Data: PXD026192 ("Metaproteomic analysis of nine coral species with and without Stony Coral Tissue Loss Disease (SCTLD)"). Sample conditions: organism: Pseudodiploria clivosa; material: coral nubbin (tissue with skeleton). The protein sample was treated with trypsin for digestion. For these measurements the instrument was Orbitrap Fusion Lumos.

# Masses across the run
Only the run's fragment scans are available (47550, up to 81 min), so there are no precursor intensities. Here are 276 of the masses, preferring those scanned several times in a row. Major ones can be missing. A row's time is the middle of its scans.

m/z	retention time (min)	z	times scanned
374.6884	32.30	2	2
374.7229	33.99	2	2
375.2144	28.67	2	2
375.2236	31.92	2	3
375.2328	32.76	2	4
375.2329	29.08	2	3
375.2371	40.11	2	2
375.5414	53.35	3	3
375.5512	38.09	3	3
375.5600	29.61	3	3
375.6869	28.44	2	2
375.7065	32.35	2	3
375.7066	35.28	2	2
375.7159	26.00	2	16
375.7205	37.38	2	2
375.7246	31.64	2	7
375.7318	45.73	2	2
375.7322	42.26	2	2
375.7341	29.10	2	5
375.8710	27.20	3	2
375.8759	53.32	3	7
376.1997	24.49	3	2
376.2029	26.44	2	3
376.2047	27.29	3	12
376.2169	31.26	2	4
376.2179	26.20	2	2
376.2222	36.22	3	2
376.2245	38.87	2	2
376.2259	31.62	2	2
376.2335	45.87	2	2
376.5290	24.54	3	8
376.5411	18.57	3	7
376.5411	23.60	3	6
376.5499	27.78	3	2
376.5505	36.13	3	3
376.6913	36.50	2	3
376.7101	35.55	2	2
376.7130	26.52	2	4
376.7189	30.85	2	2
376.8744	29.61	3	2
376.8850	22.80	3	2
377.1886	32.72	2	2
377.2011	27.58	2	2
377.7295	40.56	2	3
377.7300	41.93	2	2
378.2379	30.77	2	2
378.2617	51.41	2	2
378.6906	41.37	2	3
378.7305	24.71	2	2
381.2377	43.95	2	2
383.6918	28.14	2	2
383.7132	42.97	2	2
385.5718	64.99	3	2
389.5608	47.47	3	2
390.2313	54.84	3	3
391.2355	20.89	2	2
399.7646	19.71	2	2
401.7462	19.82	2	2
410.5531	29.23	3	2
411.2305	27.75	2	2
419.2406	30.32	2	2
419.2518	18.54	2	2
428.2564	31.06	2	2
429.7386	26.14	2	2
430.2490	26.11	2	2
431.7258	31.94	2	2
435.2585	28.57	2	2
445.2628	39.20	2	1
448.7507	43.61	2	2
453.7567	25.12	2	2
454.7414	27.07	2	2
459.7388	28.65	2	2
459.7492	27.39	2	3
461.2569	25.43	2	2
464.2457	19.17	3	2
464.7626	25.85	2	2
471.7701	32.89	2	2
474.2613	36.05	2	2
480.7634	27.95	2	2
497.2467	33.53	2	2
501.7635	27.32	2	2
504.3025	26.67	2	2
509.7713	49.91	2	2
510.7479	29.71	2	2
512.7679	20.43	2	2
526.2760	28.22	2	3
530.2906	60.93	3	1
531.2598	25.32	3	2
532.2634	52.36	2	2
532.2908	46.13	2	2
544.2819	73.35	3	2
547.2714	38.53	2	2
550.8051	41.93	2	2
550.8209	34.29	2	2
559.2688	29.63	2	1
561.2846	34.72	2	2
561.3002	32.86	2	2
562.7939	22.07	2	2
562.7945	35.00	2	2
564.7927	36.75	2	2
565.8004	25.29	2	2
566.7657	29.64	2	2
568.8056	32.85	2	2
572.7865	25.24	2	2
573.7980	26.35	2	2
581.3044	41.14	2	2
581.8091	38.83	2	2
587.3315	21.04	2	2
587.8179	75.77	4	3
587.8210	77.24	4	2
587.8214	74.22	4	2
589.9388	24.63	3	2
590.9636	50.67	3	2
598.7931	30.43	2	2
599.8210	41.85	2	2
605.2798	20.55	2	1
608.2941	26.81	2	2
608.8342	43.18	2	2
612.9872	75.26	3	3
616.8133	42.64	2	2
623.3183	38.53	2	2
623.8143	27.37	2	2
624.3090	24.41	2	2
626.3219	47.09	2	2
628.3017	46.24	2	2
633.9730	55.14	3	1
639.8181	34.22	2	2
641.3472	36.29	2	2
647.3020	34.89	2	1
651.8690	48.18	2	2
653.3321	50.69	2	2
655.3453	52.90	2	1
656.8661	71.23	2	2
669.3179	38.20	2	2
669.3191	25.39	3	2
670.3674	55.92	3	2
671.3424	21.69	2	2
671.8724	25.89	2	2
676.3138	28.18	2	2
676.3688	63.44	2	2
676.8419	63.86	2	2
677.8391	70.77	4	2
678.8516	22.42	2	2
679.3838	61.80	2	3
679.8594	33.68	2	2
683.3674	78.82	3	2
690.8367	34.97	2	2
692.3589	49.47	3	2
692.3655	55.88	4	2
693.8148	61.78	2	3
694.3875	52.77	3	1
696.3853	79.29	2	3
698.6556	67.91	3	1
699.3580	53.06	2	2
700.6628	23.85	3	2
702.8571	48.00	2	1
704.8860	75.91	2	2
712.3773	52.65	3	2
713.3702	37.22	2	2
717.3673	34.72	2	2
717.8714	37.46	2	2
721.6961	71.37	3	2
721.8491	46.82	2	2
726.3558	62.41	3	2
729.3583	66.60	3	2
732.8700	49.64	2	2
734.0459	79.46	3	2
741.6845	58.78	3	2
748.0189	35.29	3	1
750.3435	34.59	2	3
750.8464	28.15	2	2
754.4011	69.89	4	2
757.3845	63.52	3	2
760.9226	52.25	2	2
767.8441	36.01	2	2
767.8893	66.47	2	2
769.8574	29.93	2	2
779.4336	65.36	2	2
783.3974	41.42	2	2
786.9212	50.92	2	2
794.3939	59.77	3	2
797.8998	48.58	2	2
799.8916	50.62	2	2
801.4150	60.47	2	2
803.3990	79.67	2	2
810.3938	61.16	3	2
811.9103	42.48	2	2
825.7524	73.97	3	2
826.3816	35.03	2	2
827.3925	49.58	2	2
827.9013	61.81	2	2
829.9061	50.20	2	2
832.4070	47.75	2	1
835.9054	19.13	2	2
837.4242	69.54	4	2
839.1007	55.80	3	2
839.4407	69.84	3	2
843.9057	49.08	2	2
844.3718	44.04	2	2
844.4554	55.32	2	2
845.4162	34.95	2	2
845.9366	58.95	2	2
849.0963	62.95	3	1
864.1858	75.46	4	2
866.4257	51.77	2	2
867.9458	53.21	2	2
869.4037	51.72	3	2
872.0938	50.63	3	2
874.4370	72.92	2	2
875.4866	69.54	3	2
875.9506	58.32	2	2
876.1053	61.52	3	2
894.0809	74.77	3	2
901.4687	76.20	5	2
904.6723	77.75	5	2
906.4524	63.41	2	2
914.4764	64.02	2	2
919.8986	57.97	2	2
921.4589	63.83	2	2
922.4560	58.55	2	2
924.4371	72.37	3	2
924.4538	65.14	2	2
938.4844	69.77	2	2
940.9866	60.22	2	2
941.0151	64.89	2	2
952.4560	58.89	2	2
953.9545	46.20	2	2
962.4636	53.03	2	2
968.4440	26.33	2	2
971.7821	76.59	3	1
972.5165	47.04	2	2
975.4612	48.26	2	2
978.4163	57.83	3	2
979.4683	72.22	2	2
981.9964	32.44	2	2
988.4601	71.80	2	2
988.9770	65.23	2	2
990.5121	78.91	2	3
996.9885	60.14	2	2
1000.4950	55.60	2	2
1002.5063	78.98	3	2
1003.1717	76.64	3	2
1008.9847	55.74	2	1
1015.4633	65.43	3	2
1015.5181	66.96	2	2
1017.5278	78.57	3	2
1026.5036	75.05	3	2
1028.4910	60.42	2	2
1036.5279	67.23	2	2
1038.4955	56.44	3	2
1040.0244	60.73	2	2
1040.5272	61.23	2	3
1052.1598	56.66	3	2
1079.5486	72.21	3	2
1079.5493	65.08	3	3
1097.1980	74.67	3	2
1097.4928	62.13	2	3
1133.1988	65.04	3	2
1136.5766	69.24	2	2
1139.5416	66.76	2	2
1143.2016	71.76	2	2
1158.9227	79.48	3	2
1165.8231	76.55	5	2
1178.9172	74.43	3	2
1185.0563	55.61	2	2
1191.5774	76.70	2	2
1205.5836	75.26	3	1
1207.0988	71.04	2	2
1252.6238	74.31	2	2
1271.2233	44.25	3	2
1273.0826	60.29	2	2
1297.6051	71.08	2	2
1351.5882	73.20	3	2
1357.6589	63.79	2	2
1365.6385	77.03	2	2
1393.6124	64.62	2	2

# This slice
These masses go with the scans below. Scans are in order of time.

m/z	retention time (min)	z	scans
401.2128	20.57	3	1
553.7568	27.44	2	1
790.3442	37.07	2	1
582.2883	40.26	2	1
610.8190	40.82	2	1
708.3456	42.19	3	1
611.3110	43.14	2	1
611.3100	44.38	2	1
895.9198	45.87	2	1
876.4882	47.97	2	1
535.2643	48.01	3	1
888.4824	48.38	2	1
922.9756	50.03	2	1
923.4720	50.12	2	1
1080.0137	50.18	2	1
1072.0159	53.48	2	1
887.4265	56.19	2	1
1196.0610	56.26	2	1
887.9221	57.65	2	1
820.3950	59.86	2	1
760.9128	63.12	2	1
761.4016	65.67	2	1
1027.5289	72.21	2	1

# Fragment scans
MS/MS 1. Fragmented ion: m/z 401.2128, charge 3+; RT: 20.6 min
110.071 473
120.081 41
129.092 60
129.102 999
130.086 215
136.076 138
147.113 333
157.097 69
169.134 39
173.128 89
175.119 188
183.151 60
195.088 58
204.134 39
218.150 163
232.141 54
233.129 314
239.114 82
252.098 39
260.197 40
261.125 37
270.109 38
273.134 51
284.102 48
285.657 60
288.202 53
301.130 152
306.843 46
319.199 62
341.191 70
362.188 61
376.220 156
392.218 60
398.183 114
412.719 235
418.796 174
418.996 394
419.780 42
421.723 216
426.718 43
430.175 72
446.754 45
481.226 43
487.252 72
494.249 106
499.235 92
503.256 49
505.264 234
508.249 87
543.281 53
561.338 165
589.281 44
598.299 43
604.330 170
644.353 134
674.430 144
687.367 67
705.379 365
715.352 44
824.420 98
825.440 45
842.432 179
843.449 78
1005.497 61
Peptide: VPYHTVEGTAK
Match confidence: 99%
Explained peaks: 129.102 y1-H2O | 110.071 H immonium | 705.379 y7 | 147.113 y1 | 233.129 internal PY-CO | 412.719 y8-H2O^2+ | 505.264 y5 | 421.723 y8^2+ | 130.086 y1-NH3 | 842.432 y8 | 604.330 y6 | 218.150 y2 | 376.220 y4 | 301.130 internal YH | 136.076 Y immonium | 398.183 internal PYH | 494.249 y9-H2O^2+ | 824.420 y8-H2O | 239.114 internal HT | 487.252 y5-H2O | 687.367 y7-H2O | 319.199 y3 | 1005.497 y9 | 273.134 internal YH-CO | 503.256 y9^2+ | 598.299 b5 | 169.134 a2 | 261.125 internal PY

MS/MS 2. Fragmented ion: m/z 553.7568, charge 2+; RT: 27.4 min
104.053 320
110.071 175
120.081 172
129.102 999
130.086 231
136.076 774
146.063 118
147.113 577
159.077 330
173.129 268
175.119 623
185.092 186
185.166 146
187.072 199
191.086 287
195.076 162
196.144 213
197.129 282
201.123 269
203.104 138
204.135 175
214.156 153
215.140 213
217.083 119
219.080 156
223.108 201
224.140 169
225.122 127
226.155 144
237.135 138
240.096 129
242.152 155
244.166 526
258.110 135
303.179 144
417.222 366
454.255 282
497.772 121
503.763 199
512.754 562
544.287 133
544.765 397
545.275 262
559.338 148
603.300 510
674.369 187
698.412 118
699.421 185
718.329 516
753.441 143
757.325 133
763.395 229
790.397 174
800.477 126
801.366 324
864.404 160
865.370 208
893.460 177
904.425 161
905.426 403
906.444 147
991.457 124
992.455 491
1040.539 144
Peptide: QLM[+15.9949]DWNQR
Match confidence: 99%
Explained peaks: 175.119 y1 | 718.329 y5 | 603.300 y4 | 417.222 y3 | 801.366 y6-CH4SO | 104.053 M immonium | 865.370 y6 | 224.140 b2-H2O | 242.152 b2 | 214.156 a2 | 303.179 y2 | 225.122 b2-NH3

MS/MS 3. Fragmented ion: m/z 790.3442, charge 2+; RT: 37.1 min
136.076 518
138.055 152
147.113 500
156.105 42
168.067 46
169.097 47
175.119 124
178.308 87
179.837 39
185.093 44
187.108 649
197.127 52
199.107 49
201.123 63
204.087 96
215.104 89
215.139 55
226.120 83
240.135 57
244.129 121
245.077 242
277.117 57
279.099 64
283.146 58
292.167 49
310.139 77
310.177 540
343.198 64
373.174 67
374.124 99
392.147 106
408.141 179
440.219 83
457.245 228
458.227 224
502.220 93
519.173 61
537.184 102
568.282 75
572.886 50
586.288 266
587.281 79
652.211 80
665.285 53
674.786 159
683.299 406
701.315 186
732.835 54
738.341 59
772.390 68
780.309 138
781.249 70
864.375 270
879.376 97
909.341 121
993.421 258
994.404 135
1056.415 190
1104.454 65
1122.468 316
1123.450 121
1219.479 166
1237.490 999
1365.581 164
Peptide: DVKDEEYN[+0.9840]EFYK
Match confidence: 99%
Explained peaks: 1237.490 y9 | 187.108 a2 | 310.177 y2 | 136.076 Y immonium | 147.113 y1 | 683.299 y10^2+ | 1122.468 y8 | 864.375 y6 | 586.288 y4 | 993.421 y7 | 245.077 internal DE | 457.245 y3 | 458.227 b4 | 701.315 y5 | 408.141 internal EYN[+0.9840] | 1219.479 y9-H2O | 1365.581 y10 | 674.786 y10-NH3^2+ | 994.404 b8 | 244.129 internal KD | 1123.450 b9 | 392.147 internal N[+0.9840]EF | 537.184 internal DEEY | 879.376 b7 | 215.104 b2 | 440.219 b4-H2O | 568.282 y4-H2O | 373.174 internal KDE | 1104.454 y8-H2O | 279.099 internal YN[+0.9840] | 343.198 b3 | 277.117 internal EF | 732.835 y11^2+ | 292.167 y2-H2O

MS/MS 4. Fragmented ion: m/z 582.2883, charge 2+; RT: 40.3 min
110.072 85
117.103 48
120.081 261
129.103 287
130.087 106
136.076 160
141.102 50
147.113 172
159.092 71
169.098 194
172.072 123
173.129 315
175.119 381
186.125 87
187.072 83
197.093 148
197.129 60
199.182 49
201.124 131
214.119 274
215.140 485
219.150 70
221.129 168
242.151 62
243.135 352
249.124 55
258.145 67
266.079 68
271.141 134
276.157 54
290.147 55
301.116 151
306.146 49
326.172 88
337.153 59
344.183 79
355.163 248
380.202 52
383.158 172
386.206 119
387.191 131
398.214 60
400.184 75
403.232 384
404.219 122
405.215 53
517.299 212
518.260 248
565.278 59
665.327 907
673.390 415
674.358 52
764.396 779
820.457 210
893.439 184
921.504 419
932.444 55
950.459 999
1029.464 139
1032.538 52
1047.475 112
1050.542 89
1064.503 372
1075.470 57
Peptide: VNGEVFDLDR
Match confidence: 99%
Explained peaks: 950.459 y8 | 665.327 y5 | 764.396 y6 | 403.232 y3 | 175.119 y1 | 1064.503 y9 | 214.119 b2 | 120.081 F immonium | 518.260 y4 | 893.439 y7 | 383.158 b4-NH3 | 301.116 internal NGE | 197.093 b2-NH3 | 271.141 b3 | 172.072 internal NG | 386.206 y3-NH3 | 1047.475 y9-NH3 | 186.125 a2 | 187.072 internal GE | 400.184 b4 | 290.147 y2 | 932.444 y8-H2O

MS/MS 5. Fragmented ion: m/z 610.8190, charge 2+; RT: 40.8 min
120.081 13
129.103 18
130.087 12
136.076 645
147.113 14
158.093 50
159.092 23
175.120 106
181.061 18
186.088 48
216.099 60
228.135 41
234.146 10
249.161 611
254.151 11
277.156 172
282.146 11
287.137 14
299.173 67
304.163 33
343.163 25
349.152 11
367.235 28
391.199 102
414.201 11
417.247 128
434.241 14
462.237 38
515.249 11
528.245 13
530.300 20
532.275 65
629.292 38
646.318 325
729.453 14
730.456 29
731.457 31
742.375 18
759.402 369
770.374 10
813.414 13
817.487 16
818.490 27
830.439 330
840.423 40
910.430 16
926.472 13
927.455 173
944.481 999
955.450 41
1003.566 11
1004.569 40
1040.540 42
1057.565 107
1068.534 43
Peptide: YLNALNDIER
Match confidence: 99%
Explained peaks: 944.481 y8 | 136.076 Y immonium | 249.161 a2 | 759.402 y6 | 830.439 y7 | 646.318 y5 | 927.455 y8-NH3 | 277.156 b2 | 417.247 y3 | 1057.565 y9 | 175.120 y1 | 391.199 b3 | 299.173 internal LNA | 532.275 y4 | 158.093 y1-NH3 | 186.088 internal NA | 1040.540 y9-NH3 | 228.135 internal LN | 462.237 b4 | 629.292 y5-NH3 | 304.163 y2 | 343.163 internal LND | 742.375 y6-NH3 | 287.137 y2-NH3 | 434.241 a4 | 926.472 y8-H2O | 813.414 y7-NH3 | 414.201 internal ALND | 515.249 y4-NH3

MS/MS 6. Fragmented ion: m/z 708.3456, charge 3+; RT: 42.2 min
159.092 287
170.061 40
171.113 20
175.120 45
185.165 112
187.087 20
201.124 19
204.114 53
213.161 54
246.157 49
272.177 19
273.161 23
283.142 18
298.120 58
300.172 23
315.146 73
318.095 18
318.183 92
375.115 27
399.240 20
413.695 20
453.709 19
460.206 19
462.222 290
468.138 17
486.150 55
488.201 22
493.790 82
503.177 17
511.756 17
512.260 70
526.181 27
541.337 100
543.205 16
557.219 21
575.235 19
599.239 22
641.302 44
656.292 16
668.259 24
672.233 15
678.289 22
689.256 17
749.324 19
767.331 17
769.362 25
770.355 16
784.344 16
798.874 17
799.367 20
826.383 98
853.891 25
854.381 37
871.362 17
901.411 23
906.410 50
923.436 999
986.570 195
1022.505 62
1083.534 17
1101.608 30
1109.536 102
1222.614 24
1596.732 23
Peptide: VLWQGSDDLSVPGQEHEAR
Match confidence: 99%
Explained peaks: 923.436 y8 | 462.222 y8^2+ | 159.092 W immonium | 185.165 a2 | 1109.536 y10 | 826.383 y7 | 315.146 internal WQ | 512.260 y4 | 1022.505 y9 | 213.161 b2 | 906.410 y8-NH3 | 246.157 y2 | 175.120 y1 | 641.302 y5 | 854.381 y16-NH3^2+ | 375.115 internal GSDD | 769.362 y6 | 853.891 y16-H2O^2+ | 1222.614 y11 | 901.411 b8 | 300.172 internal LW | 1596.732 y15 | 678.289 internal PGQEHE | 399.240 b3 | 413.695 y7^2+ | 453.709 y8-NH3^2+ | 272.177 internal LW-CO | 201.124 internal LS | 283.142 internal PGQ | 318.095 internal SDD | 511.756 y9^2+ | 798.874 y15^2+ | 770.355 y14^2+

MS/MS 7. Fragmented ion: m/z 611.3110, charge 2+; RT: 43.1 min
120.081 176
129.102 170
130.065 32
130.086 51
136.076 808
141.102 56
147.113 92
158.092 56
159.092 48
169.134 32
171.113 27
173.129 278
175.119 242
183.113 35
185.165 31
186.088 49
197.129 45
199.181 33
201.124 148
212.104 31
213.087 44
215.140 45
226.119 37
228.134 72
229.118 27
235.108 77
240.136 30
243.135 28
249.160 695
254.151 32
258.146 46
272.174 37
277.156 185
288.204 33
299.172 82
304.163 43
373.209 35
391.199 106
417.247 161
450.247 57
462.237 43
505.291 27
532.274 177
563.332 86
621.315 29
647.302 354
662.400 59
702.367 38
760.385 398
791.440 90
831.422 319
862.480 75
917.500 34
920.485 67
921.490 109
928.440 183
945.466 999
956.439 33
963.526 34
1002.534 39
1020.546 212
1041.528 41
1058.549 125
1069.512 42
Against scan 5, the neutral mass is about 0.98 Da heavier. The peaks in common include scan 5's b2, b3, b4, y1, y2, y3 and y4. Shifted by that mass: scan 5's y5 to 647.302, y6 to 760.385, y7 to 831.422, y8 to 945.466, y9 to 1058.549.
Peptide: YLNALN[+0.9840]DIER
Match confidence: 99%
Explained peaks: 945.466 y8 | 136.076 Y immonium | 249.160 a2 | 760.385 y6 | 647.302 y5 | 831.422 y7 | 175.119 y1 | 277.156 b2 | 928.440 y8-NH3 | 532.274 y4 | 417.247 y3 | 201.124 internal LN[+0.9840]-CO | 1058.549 y9 | 391.199 b3 | 299.172 internal LNA | 228.134 internal LN | 158.092 y1-NH3 | 186.088 internal NA | 215.140 internal IE-CO | 462.237 b4 | 304.163 y2 | 1041.528 y9-NH3 | 243.135 internal IE | 229.118 internal LN[+0.9840]

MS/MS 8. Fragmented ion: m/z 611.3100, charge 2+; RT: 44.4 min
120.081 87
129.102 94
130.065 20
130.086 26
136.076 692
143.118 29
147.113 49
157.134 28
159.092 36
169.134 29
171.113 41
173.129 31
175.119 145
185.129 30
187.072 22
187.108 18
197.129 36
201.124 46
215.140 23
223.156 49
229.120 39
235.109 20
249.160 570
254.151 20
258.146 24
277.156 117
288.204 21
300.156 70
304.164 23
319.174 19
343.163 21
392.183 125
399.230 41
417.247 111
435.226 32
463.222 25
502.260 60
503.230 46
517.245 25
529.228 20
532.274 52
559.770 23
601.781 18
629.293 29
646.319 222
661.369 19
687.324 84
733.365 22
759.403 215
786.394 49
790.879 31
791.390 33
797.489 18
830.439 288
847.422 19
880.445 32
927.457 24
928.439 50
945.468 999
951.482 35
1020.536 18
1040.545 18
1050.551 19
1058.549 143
Same precursor as scan 7. A modification may sit on another residue here, which would move the fragments between the two sites. Recurring here: scan 7's b2, y1, y2, y3, y4, y8 and y9.
Peptide: YLN[+0.9840]ALNDIER
Match confidence: 99%
Explained peaks: 945.468 y8 | 136.076 Y immonium | 249.160 a2 | 830.439 y7 | 646.319 y5 | 759.403 y6 | 175.119 y1 | 1058.549 y9 | 392.183 b3 | 277.156 b2 | 417.247 y3 | 300.156 internal LN[+0.9840]A | 532.274 y4 | 928.439 y8-NH3 | 201.124 internal LN[+0.9840]-CO | 229.120 internal LN[+0.9840] | 435.226 a4 | 185.129 internal AL | 629.293 y5-NH3 | 157.134 internal AL-CO | 463.222 b4 | 927.457 y8-H2O | 304.164 y2 | 187.072 internal N[+0.9840]A | 343.163 internal LND | 1040.545 y9-H2O

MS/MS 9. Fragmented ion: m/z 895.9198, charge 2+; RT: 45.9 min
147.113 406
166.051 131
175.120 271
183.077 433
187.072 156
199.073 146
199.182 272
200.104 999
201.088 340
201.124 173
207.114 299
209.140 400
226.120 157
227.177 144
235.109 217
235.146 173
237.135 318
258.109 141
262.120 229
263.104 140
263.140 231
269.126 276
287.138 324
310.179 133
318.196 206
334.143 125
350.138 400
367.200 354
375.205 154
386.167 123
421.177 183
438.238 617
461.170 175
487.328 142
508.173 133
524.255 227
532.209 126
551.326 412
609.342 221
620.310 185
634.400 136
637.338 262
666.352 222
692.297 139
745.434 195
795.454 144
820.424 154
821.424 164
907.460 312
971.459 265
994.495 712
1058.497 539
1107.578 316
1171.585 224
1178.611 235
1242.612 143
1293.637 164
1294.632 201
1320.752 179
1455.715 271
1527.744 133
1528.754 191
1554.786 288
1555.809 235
Peptide: AQSFDALSSM[+15.9949]AN[+0.9840]IAGYK
Match confidence: 99%
Explained peaks: 200.104 b2 | 994.495 y10-CH4SO | 438.238 y4 | 1058.497 y10 | 183.077 b2-NH3 | 551.326 y5 | 147.113 y1 | 350.138 internal SFD | 367.200 y3 | 287.138 b3 | 1107.578 y11-CH4SO | 907.460 y9-CH4SO | 269.126 b3-H2O | 971.459 y9 | 1178.611 y12-CH4SO | 1171.585 y11 | 666.352 y6 | 1294.632 y13-CH4SO isotope | 1528.754 y15-CH4SO isotope | 421.177 internal SFDA | 1293.637 y13-CH4SO | 820.424 y8-CH4SO | 1242.612 y12 | 1527.744 y15-CH4SO | 310.179 y2 | 532.209 b5-NH3 | 334.143 internal FDA

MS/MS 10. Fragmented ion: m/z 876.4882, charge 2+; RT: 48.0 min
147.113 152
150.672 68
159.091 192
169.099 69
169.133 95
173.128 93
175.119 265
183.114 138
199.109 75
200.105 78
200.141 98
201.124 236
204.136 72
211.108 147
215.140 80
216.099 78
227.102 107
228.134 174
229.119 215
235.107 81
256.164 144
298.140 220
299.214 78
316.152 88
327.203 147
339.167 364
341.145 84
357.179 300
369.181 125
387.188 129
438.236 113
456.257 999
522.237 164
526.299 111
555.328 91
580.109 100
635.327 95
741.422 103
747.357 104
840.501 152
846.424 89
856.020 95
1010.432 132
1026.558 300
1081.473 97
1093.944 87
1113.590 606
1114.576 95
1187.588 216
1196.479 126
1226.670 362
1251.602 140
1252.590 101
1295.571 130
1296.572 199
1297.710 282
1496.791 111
Peptide: AAIAQALSGEVSVVPPSR
Match confidence: 99%
Explained peaks: 456.257 y4 | 1113.590 y11 | 1226.670 y12 | 1026.558 y10 | 1297.710 y13 | 175.119 y1 | 201.124 internal LS | 298.140 internal EVS-H2O | 229.119 internal EV | 840.501 y8 | 211.108 internal EV-H2O | 327.203 b4 | 256.164 b3 | 183.114 internal LS-H2O | 387.188 internal LSGE | 438.236 b5-NH3 | 1496.791 y15 | 526.299 b6 | 741.422 y7 | 173.128 internal LS-CO | 555.328 y5 | 316.152 internal EVS | 200.105 internal AQ

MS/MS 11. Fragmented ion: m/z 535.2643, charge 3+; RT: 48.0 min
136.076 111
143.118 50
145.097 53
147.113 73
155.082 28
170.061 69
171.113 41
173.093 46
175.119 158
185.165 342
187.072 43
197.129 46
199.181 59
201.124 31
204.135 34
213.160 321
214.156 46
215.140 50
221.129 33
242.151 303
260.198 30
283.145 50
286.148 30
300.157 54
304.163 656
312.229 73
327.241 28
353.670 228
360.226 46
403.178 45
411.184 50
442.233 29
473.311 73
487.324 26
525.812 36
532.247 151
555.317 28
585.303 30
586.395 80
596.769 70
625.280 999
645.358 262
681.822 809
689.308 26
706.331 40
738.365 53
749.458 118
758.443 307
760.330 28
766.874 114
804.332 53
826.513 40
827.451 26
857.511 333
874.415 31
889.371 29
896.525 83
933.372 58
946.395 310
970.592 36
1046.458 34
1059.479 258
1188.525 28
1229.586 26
Peptide: unassigned

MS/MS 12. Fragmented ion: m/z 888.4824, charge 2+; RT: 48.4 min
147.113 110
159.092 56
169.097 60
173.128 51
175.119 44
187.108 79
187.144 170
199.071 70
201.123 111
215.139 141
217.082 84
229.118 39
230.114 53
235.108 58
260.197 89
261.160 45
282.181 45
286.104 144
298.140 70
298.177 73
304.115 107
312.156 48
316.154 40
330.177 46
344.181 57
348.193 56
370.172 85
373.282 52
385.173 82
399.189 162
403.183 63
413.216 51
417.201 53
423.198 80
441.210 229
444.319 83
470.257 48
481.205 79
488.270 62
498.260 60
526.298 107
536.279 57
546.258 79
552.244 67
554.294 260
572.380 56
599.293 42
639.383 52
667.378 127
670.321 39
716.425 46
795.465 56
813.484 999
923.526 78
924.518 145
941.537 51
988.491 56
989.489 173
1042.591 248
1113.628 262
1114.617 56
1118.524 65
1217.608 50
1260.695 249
Peptide: VSESLFATQPGSGAAILK
Match confidence: 99%
Explained peaks: 813.484 y9 | 1113.628 y12 | 1260.695 y13 | 1042.591 y11 | 441.210 internal PGSGAA | 924.518 y10-NH3 | 286.104 internal SES-H2O | 201.123 internal SL | 147.113 y1 | 304.115 internal SES | 260.197 y2 | 370.172 internal QPGS | 217.082 internal SE | 444.319 y4 | 385.173 b4-H2O | 187.108 b2 | 923.526 y10-H2O | 199.071 internal SE-H2O | 298.140 b3-H2O | 403.183 b4 | 498.260 b5-H2O | 169.097 b2-H2O | 348.193 internal SLF | 572.380 y6 | 417.201 internal SESL | 230.114 internal TQ | 373.282 y3 | 173.128 internal SL-CO | 941.537 y10 | 716.425 y8 | 261.160 internal LF | 316.154 b3

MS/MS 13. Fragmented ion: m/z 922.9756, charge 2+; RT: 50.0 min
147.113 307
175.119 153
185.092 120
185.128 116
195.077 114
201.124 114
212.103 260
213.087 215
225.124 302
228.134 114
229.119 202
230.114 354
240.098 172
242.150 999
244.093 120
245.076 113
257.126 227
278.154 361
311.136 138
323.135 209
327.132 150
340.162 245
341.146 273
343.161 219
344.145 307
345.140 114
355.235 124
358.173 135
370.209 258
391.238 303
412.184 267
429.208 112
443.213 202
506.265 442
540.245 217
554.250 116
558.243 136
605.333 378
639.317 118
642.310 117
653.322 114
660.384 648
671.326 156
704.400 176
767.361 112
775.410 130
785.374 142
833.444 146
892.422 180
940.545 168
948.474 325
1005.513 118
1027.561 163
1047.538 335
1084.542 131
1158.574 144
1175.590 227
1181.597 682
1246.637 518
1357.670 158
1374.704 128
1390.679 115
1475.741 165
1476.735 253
Peptide: LQQTQAQVDEVVDIMK
Match confidence: 99%
Explained peaks: 242.150 b2 | 1246.637 y11 | 506.265 y4 | 605.333 y5 | 278.154 y2 | 230.114 internal QT | 1047.538 y9 | 948.474 y8 | 147.113 y1 | 344.145 internal VDE | 391.238 y3 | 225.124 b2-NH3 | 212.103 internal QT-H2O | 370.209 b3 | 1476.735 y13 isotope | 340.162 internal QQT-H2O | 257.126 internal QQ | 1175.590 y10 | 343.161 internal QVD | 443.213 internal VDEV | 229.119 internal EV | 704.400 y6 | 1475.741 y13 | 1357.670 y12-NH3 | 833.444 y7 | 1158.574 y10-NH3 | 358.173 internal QQT | 1374.704 y12 | 201.124 internal EV-CO | 228.134 internal QV | 653.322 b6-NH3 | 245.076 internal DE | 429.208 internal QTQA

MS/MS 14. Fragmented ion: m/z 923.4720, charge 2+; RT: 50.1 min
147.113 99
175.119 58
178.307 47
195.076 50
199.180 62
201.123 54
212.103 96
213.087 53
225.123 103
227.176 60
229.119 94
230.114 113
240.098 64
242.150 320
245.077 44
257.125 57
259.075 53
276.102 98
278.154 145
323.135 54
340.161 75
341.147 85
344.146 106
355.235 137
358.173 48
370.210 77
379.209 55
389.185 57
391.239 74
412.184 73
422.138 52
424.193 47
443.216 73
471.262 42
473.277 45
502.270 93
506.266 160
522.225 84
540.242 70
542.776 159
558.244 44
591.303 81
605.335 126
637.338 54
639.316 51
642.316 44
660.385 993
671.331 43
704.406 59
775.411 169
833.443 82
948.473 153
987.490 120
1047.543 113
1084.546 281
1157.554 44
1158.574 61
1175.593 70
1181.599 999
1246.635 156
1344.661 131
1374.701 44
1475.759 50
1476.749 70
Peptide: LQQTQAQVDEVVDIMK at M+1
Match confidence: 80%
Also possible: LQQTQ[+0.9840]AQVDEVVDIMK (10%)
Deamidation and a 13C precursor both add about 1 Da.
Explained peaks (best match): 242.150 b2 | 506.266 y4 | 1246.635 y11 | 948.473 y8 | 278.154 y2 | 605.335 y5 | 1047.543 y9 | 344.146 internal VDE | 225.123 b2-NH3 | 147.113 y1 | 833.443 y7 | 370.210 b3 | 340.161 internal QQT-H2O | 391.239 y3 | 443.216 internal VDEV | 1175.593 y10 | 1158.574 y10-NH3 | 704.406 y6 | 1475.759 y13 | 358.173 internal QQT | 1374.701 y12 | 471.262 b4

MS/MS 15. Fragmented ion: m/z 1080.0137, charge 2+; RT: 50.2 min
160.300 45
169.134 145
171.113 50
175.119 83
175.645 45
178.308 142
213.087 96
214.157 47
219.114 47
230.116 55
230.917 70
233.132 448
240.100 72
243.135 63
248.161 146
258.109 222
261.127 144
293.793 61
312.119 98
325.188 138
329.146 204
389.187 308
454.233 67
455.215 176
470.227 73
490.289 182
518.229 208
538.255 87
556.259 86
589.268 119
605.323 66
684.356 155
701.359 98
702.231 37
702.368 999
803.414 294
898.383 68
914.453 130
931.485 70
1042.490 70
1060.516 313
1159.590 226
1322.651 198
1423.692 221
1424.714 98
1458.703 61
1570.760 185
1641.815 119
Peptide: not identified

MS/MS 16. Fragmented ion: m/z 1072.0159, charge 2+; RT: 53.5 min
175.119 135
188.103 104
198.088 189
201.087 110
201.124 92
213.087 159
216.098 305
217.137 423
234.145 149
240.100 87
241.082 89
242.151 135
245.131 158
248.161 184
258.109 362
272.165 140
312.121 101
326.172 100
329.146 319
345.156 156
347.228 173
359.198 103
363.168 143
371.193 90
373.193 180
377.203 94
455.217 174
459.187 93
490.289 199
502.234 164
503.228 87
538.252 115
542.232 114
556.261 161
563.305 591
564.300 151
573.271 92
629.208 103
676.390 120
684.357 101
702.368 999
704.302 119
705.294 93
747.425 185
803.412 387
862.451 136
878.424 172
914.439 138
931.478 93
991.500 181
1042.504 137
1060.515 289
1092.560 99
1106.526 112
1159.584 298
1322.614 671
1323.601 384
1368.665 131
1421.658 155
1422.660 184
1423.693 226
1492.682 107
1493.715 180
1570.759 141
Peptide: none found

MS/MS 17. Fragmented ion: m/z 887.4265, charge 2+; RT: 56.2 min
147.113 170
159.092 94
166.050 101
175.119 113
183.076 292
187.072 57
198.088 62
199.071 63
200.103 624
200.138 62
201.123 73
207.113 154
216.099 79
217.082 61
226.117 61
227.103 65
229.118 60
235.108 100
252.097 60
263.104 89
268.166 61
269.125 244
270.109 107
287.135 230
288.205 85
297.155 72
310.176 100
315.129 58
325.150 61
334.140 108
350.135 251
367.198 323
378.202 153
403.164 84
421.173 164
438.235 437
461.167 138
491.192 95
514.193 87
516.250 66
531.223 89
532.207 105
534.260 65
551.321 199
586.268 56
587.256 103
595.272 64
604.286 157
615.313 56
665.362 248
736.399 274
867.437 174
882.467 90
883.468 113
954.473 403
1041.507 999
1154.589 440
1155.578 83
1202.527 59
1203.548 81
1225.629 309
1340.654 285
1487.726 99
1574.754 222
Relative to scan 9, the neutral mass is about 16.99 Da lighter. The peaks in common include that scan's b2, b3, y1, y2, y3, y4 and y5. Shifted by that mass: that scan's y9 to 954.473, y10 to 1041.507, y11 to 1154.589, y12 to 1225.629.
Peptide: AQSFDALSSMANIAGYK
Match confidence: 99%
Explained peaks: 1041.507 y10 | 200.103 b2 | 1154.589 y11 | 438.235 y4 | 954.473 y9 | 367.198 y3 | 1225.629 y12 | 183.076 b2-NH3 | 1340.654 y13 | 736.399 y7 | 350.135 internal SFD | 665.362 y6 | 269.125 b3-H2O | 287.135 b3 | 1574.754 y15 | 551.321 y5 | 867.437 y8 | 147.113 y1 | 421.173 internal SFDA | 207.113 internal SF-CO | 334.140 internal FDA | 270.109 b3-NH3 | 532.207 b5-NH3 | 235.108 internal SF | 310.176 y2 | 1487.726 y14 | 263.104 internal FD | 531.223 b5-H2O | 216.099 internal QS | 201.123 internal LS | 198.088 internal QS-H2O | 187.072 internal DA

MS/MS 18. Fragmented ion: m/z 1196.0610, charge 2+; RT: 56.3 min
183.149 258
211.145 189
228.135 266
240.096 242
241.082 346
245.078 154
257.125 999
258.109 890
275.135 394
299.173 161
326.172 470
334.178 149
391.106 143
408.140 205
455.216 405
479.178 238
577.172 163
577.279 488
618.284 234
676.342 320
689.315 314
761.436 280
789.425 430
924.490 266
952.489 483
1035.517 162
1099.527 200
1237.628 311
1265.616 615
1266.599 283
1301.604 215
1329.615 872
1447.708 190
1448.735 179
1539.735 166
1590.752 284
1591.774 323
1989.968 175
Peptide: SRGFEVLYM[+15.9949]TEPIDEYAVQQ
Match confidence: 90%
Explained peaks: 257.125 y2-H2O | 258.109 y2-NH3 | 1329.615 b11 | 1265.616 b11-CH4SO | 577.279 b5 | 952.489 b8 | 326.172 internal PID | 789.425 b7 | 455.216 internal EPID | 275.135 y2 | 676.342 b6 | 689.315 internal PIDEYA | 761.436 a7 | 924.490 a8 | 479.178 internal DEYA | 408.140 internal DEY | 1099.527 b9 | 299.173 internal AVQ | 334.178 internal YAV

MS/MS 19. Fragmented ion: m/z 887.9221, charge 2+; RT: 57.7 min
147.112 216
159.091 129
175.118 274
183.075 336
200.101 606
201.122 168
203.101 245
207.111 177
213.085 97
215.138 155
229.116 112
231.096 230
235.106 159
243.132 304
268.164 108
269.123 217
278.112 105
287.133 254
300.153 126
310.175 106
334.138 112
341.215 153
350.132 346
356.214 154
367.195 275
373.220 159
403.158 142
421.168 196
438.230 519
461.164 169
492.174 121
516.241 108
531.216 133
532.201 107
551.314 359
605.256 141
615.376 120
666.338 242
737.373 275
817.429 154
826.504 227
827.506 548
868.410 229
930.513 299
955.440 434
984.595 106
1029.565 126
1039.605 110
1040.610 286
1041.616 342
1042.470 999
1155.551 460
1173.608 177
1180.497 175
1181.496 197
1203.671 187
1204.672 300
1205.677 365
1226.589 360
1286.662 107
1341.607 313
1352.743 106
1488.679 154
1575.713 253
Compared with scan 17, the neutral mass is about 0.99 Da heavier. Recurring here: that scan's b2, b3, y1, y2, y3, y4 and y5. Moved by the same mass: that scan's y6 to 666.338, y8 to 868.410, y15 to 1575.713.
Peptide: AQSFDALSSMAN[+0.9840]IAGYK
Match confidence: 99%
Explained peaks: 1042.470 y10 | 200.101 b2 | 438.230 y4 | 1155.551 y11 | 955.440 y9 | 1226.589 y12 | 551.314 y5 | 350.132 internal SFD | 183.075 b2-NH3 | 1341.607 y13 | 367.195 y3 | 737.373 y7 | 287.133 b3 | 1575.713 y15 | 666.338 y6 | 868.410 y8 | 269.123 b3-H2O | 147.112 y1 | 421.168 internal SFDA | 207.111 internal SF-CO | 201.122 internal LS | 235.106 internal SF | 1488.679 y14 | 531.216 b5-H2O | 300.153 internal DAL | 229.116 internal N[+0.9840]I | 334.138 internal FDA | 532.201 b5-NH3 | 310.175 y2

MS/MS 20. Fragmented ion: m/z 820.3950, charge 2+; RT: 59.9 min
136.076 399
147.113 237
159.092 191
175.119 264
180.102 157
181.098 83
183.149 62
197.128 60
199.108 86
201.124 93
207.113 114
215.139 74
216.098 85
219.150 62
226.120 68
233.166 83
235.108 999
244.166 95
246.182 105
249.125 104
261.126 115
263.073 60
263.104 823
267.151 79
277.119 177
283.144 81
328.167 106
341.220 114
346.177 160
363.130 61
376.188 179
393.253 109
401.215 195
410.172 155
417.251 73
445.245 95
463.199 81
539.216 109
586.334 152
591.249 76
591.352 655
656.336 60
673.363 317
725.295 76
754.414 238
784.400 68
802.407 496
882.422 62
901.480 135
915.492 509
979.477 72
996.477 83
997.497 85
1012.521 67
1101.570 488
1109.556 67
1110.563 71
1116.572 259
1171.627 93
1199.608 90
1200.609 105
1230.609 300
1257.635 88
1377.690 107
Peptide: DFFEWLESGKPER
Match confidence: 99%
Explained peaks: 235.108 a2 | 263.104 b2 | 915.492 y8 | 802.407 y7 | 1101.570 y9 | 673.363 y6 | 1230.609 y10 | 175.119 y1 | 401.215 y3 | 159.092 W immonium | 277.119 internal FE | 410.172 b3 | 586.334 y5 | 539.216 b4 | 1377.690 y11 | 249.125 internal FE-CO | 463.199 internal FEW | 725.295 b5 | 784.400 y7-H2O | 656.336 y6-NH3

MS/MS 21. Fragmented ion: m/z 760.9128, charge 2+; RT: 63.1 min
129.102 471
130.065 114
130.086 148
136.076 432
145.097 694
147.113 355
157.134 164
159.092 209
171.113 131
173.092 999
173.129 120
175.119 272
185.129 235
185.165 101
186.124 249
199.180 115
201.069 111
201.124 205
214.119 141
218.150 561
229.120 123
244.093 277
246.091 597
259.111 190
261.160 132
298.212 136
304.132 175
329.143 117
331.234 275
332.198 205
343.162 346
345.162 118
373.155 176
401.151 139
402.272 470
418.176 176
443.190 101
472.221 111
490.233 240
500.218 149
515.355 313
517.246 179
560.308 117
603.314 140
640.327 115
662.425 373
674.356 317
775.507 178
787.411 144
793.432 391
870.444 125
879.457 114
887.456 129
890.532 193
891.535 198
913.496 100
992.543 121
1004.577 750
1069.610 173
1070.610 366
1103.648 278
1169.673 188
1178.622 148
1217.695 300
Peptide: TAMNVNDLFLAIAK
Match confidence: 50%
Also possible: TAMNVNDIFLAIAK (50%)
The I/L forms fit the peaks equally well.
Explained peaks (best match): 173.092 b2 | 1004.577 y9 | 145.097 a2 | 246.091 internal MN | 218.150 y2 | 129.102 y1-H2O | 402.272 y4 | 662.425 y6 | 147.113 y1 | 343.162 internal NDL | 515.355 y5 | 1217.695 y11 | 1103.648 y10 | 331.234 y3 | 186.124 internal NV-CO | 490.233 internal NDLF | 185.129 internal LA | 201.124 y2-NH3 | 332.198 internal FLA | 891.535 y8 isotope | 890.532 y8 | 517.246 b5 | 775.507 y7 | 418.176 b4 | 304.132 b3 | 157.134 internal LA-CO | 500.218 b5-NH3 | 130.086 y1-NH3 | 214.119 internal NV | 401.151 b4-NH3 | 298.212 internal LAI | 261.160 internal LF | 229.120 internal DL | 345.162 internal MNV | 329.143 internal VND | 443.190 internal NVND

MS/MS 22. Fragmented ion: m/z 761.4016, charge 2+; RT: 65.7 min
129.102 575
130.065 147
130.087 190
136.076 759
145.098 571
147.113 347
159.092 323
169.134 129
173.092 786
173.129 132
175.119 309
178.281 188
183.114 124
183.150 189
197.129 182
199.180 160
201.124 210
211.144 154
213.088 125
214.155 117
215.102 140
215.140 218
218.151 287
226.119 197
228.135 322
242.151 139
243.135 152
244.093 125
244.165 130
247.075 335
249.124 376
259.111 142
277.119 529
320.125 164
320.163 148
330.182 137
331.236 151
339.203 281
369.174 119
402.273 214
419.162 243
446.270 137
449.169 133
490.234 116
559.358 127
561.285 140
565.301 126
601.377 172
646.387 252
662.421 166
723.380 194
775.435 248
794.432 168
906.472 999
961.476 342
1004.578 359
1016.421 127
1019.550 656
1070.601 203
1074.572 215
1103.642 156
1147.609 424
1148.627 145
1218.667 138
Peptide: TAMN[+0.9840]VNDIFLAIAK
Match confidence: 98%
Explained peaks: 173.092 b2 | 129.102 y1-H2O | 145.098 a2 | 1004.578 y9 | 147.113 y1 | 218.151 y2 | 419.162 b4 | 402.273 y4 | 201.124 y2-NH3 | 130.087 y1-NH3 | 662.421 y6 | 1103.642 y10 | 331.236 y3 | 1218.667 y11 | 490.234 internal NDIF

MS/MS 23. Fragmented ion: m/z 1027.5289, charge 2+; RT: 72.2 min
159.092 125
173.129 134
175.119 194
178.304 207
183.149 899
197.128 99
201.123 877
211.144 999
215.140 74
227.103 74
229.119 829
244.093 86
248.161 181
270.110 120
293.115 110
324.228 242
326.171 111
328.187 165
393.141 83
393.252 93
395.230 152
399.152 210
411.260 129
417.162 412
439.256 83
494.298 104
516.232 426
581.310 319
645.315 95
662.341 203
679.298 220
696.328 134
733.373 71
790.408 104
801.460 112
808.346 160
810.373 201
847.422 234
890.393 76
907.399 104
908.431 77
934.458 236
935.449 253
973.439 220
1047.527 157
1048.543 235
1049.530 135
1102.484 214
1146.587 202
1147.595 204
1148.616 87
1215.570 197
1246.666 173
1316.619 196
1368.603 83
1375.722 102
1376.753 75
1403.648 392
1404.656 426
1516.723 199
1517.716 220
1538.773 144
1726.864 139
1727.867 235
Peptide: DLVPIISTLEYNDWFTK
Match confidence: 99%
Explained peaks: 201.123 a2 | 229.119 b2 | 1404.656 y11 isotope | 1403.648 y11 | 581.310 y4 | 324.228 internal PII | 1727.867 y14 isotope | 973.439 y7 | 1517.716 y12 isotope | 1102.484 y8 | 810.373 y6 | 1516.723 y12 | 1215.570 y9 | 1316.619 y10 | 248.161 y2 | 328.187 b3 | 395.230 y3 | 1726.864 y14 | 696.328 y5 | 411.260 internal PIIS | 159.092 W immonium | 393.141 internal YND

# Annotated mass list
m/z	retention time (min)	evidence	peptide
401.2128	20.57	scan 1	VPYHTVEGTAK
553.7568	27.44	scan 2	QLM[+15.9949]DWNQR
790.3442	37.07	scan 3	DVKDEEYN[+0.9840]EFYK
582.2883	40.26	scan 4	VNGEVFDLDR
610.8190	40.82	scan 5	YLNALNDIER
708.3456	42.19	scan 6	VLWQGSDDLSVPGQEHEAR
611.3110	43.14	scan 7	YLNALN[+0.9840]DIER
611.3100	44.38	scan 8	YLN[+0.9840]ALNDIER
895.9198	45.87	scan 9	AQSFDALSSM[+15.9949]AN[+0.9840]IAGYK
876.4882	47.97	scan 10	AAIAQALSGEVSVVPPSR
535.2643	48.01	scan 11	unassigned
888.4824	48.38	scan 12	VSESLFATQPGSGAAILK
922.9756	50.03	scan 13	LQQTQAQVDEVVDIMK
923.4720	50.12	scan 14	LQQTQAQVDEVVDIMK at M+1 (uncertain)
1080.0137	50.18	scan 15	unassigned
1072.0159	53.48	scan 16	unassigned
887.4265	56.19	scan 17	AQSFDALSSMANIAGYK
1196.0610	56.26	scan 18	SRGFEVLYM[+15.9949]TEPIDEYAVQQ
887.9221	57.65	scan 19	AQSFDALSSMAN[+0.9840]IAGYK
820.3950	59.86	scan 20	DFFEWLESGKPER
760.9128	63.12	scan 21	TAMNVNDLFLAIAK (I or L uncertain)
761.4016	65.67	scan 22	TAMN[+0.9840]VNDIFLAIAK
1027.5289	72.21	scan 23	DLVPIISTLEYNDWFTK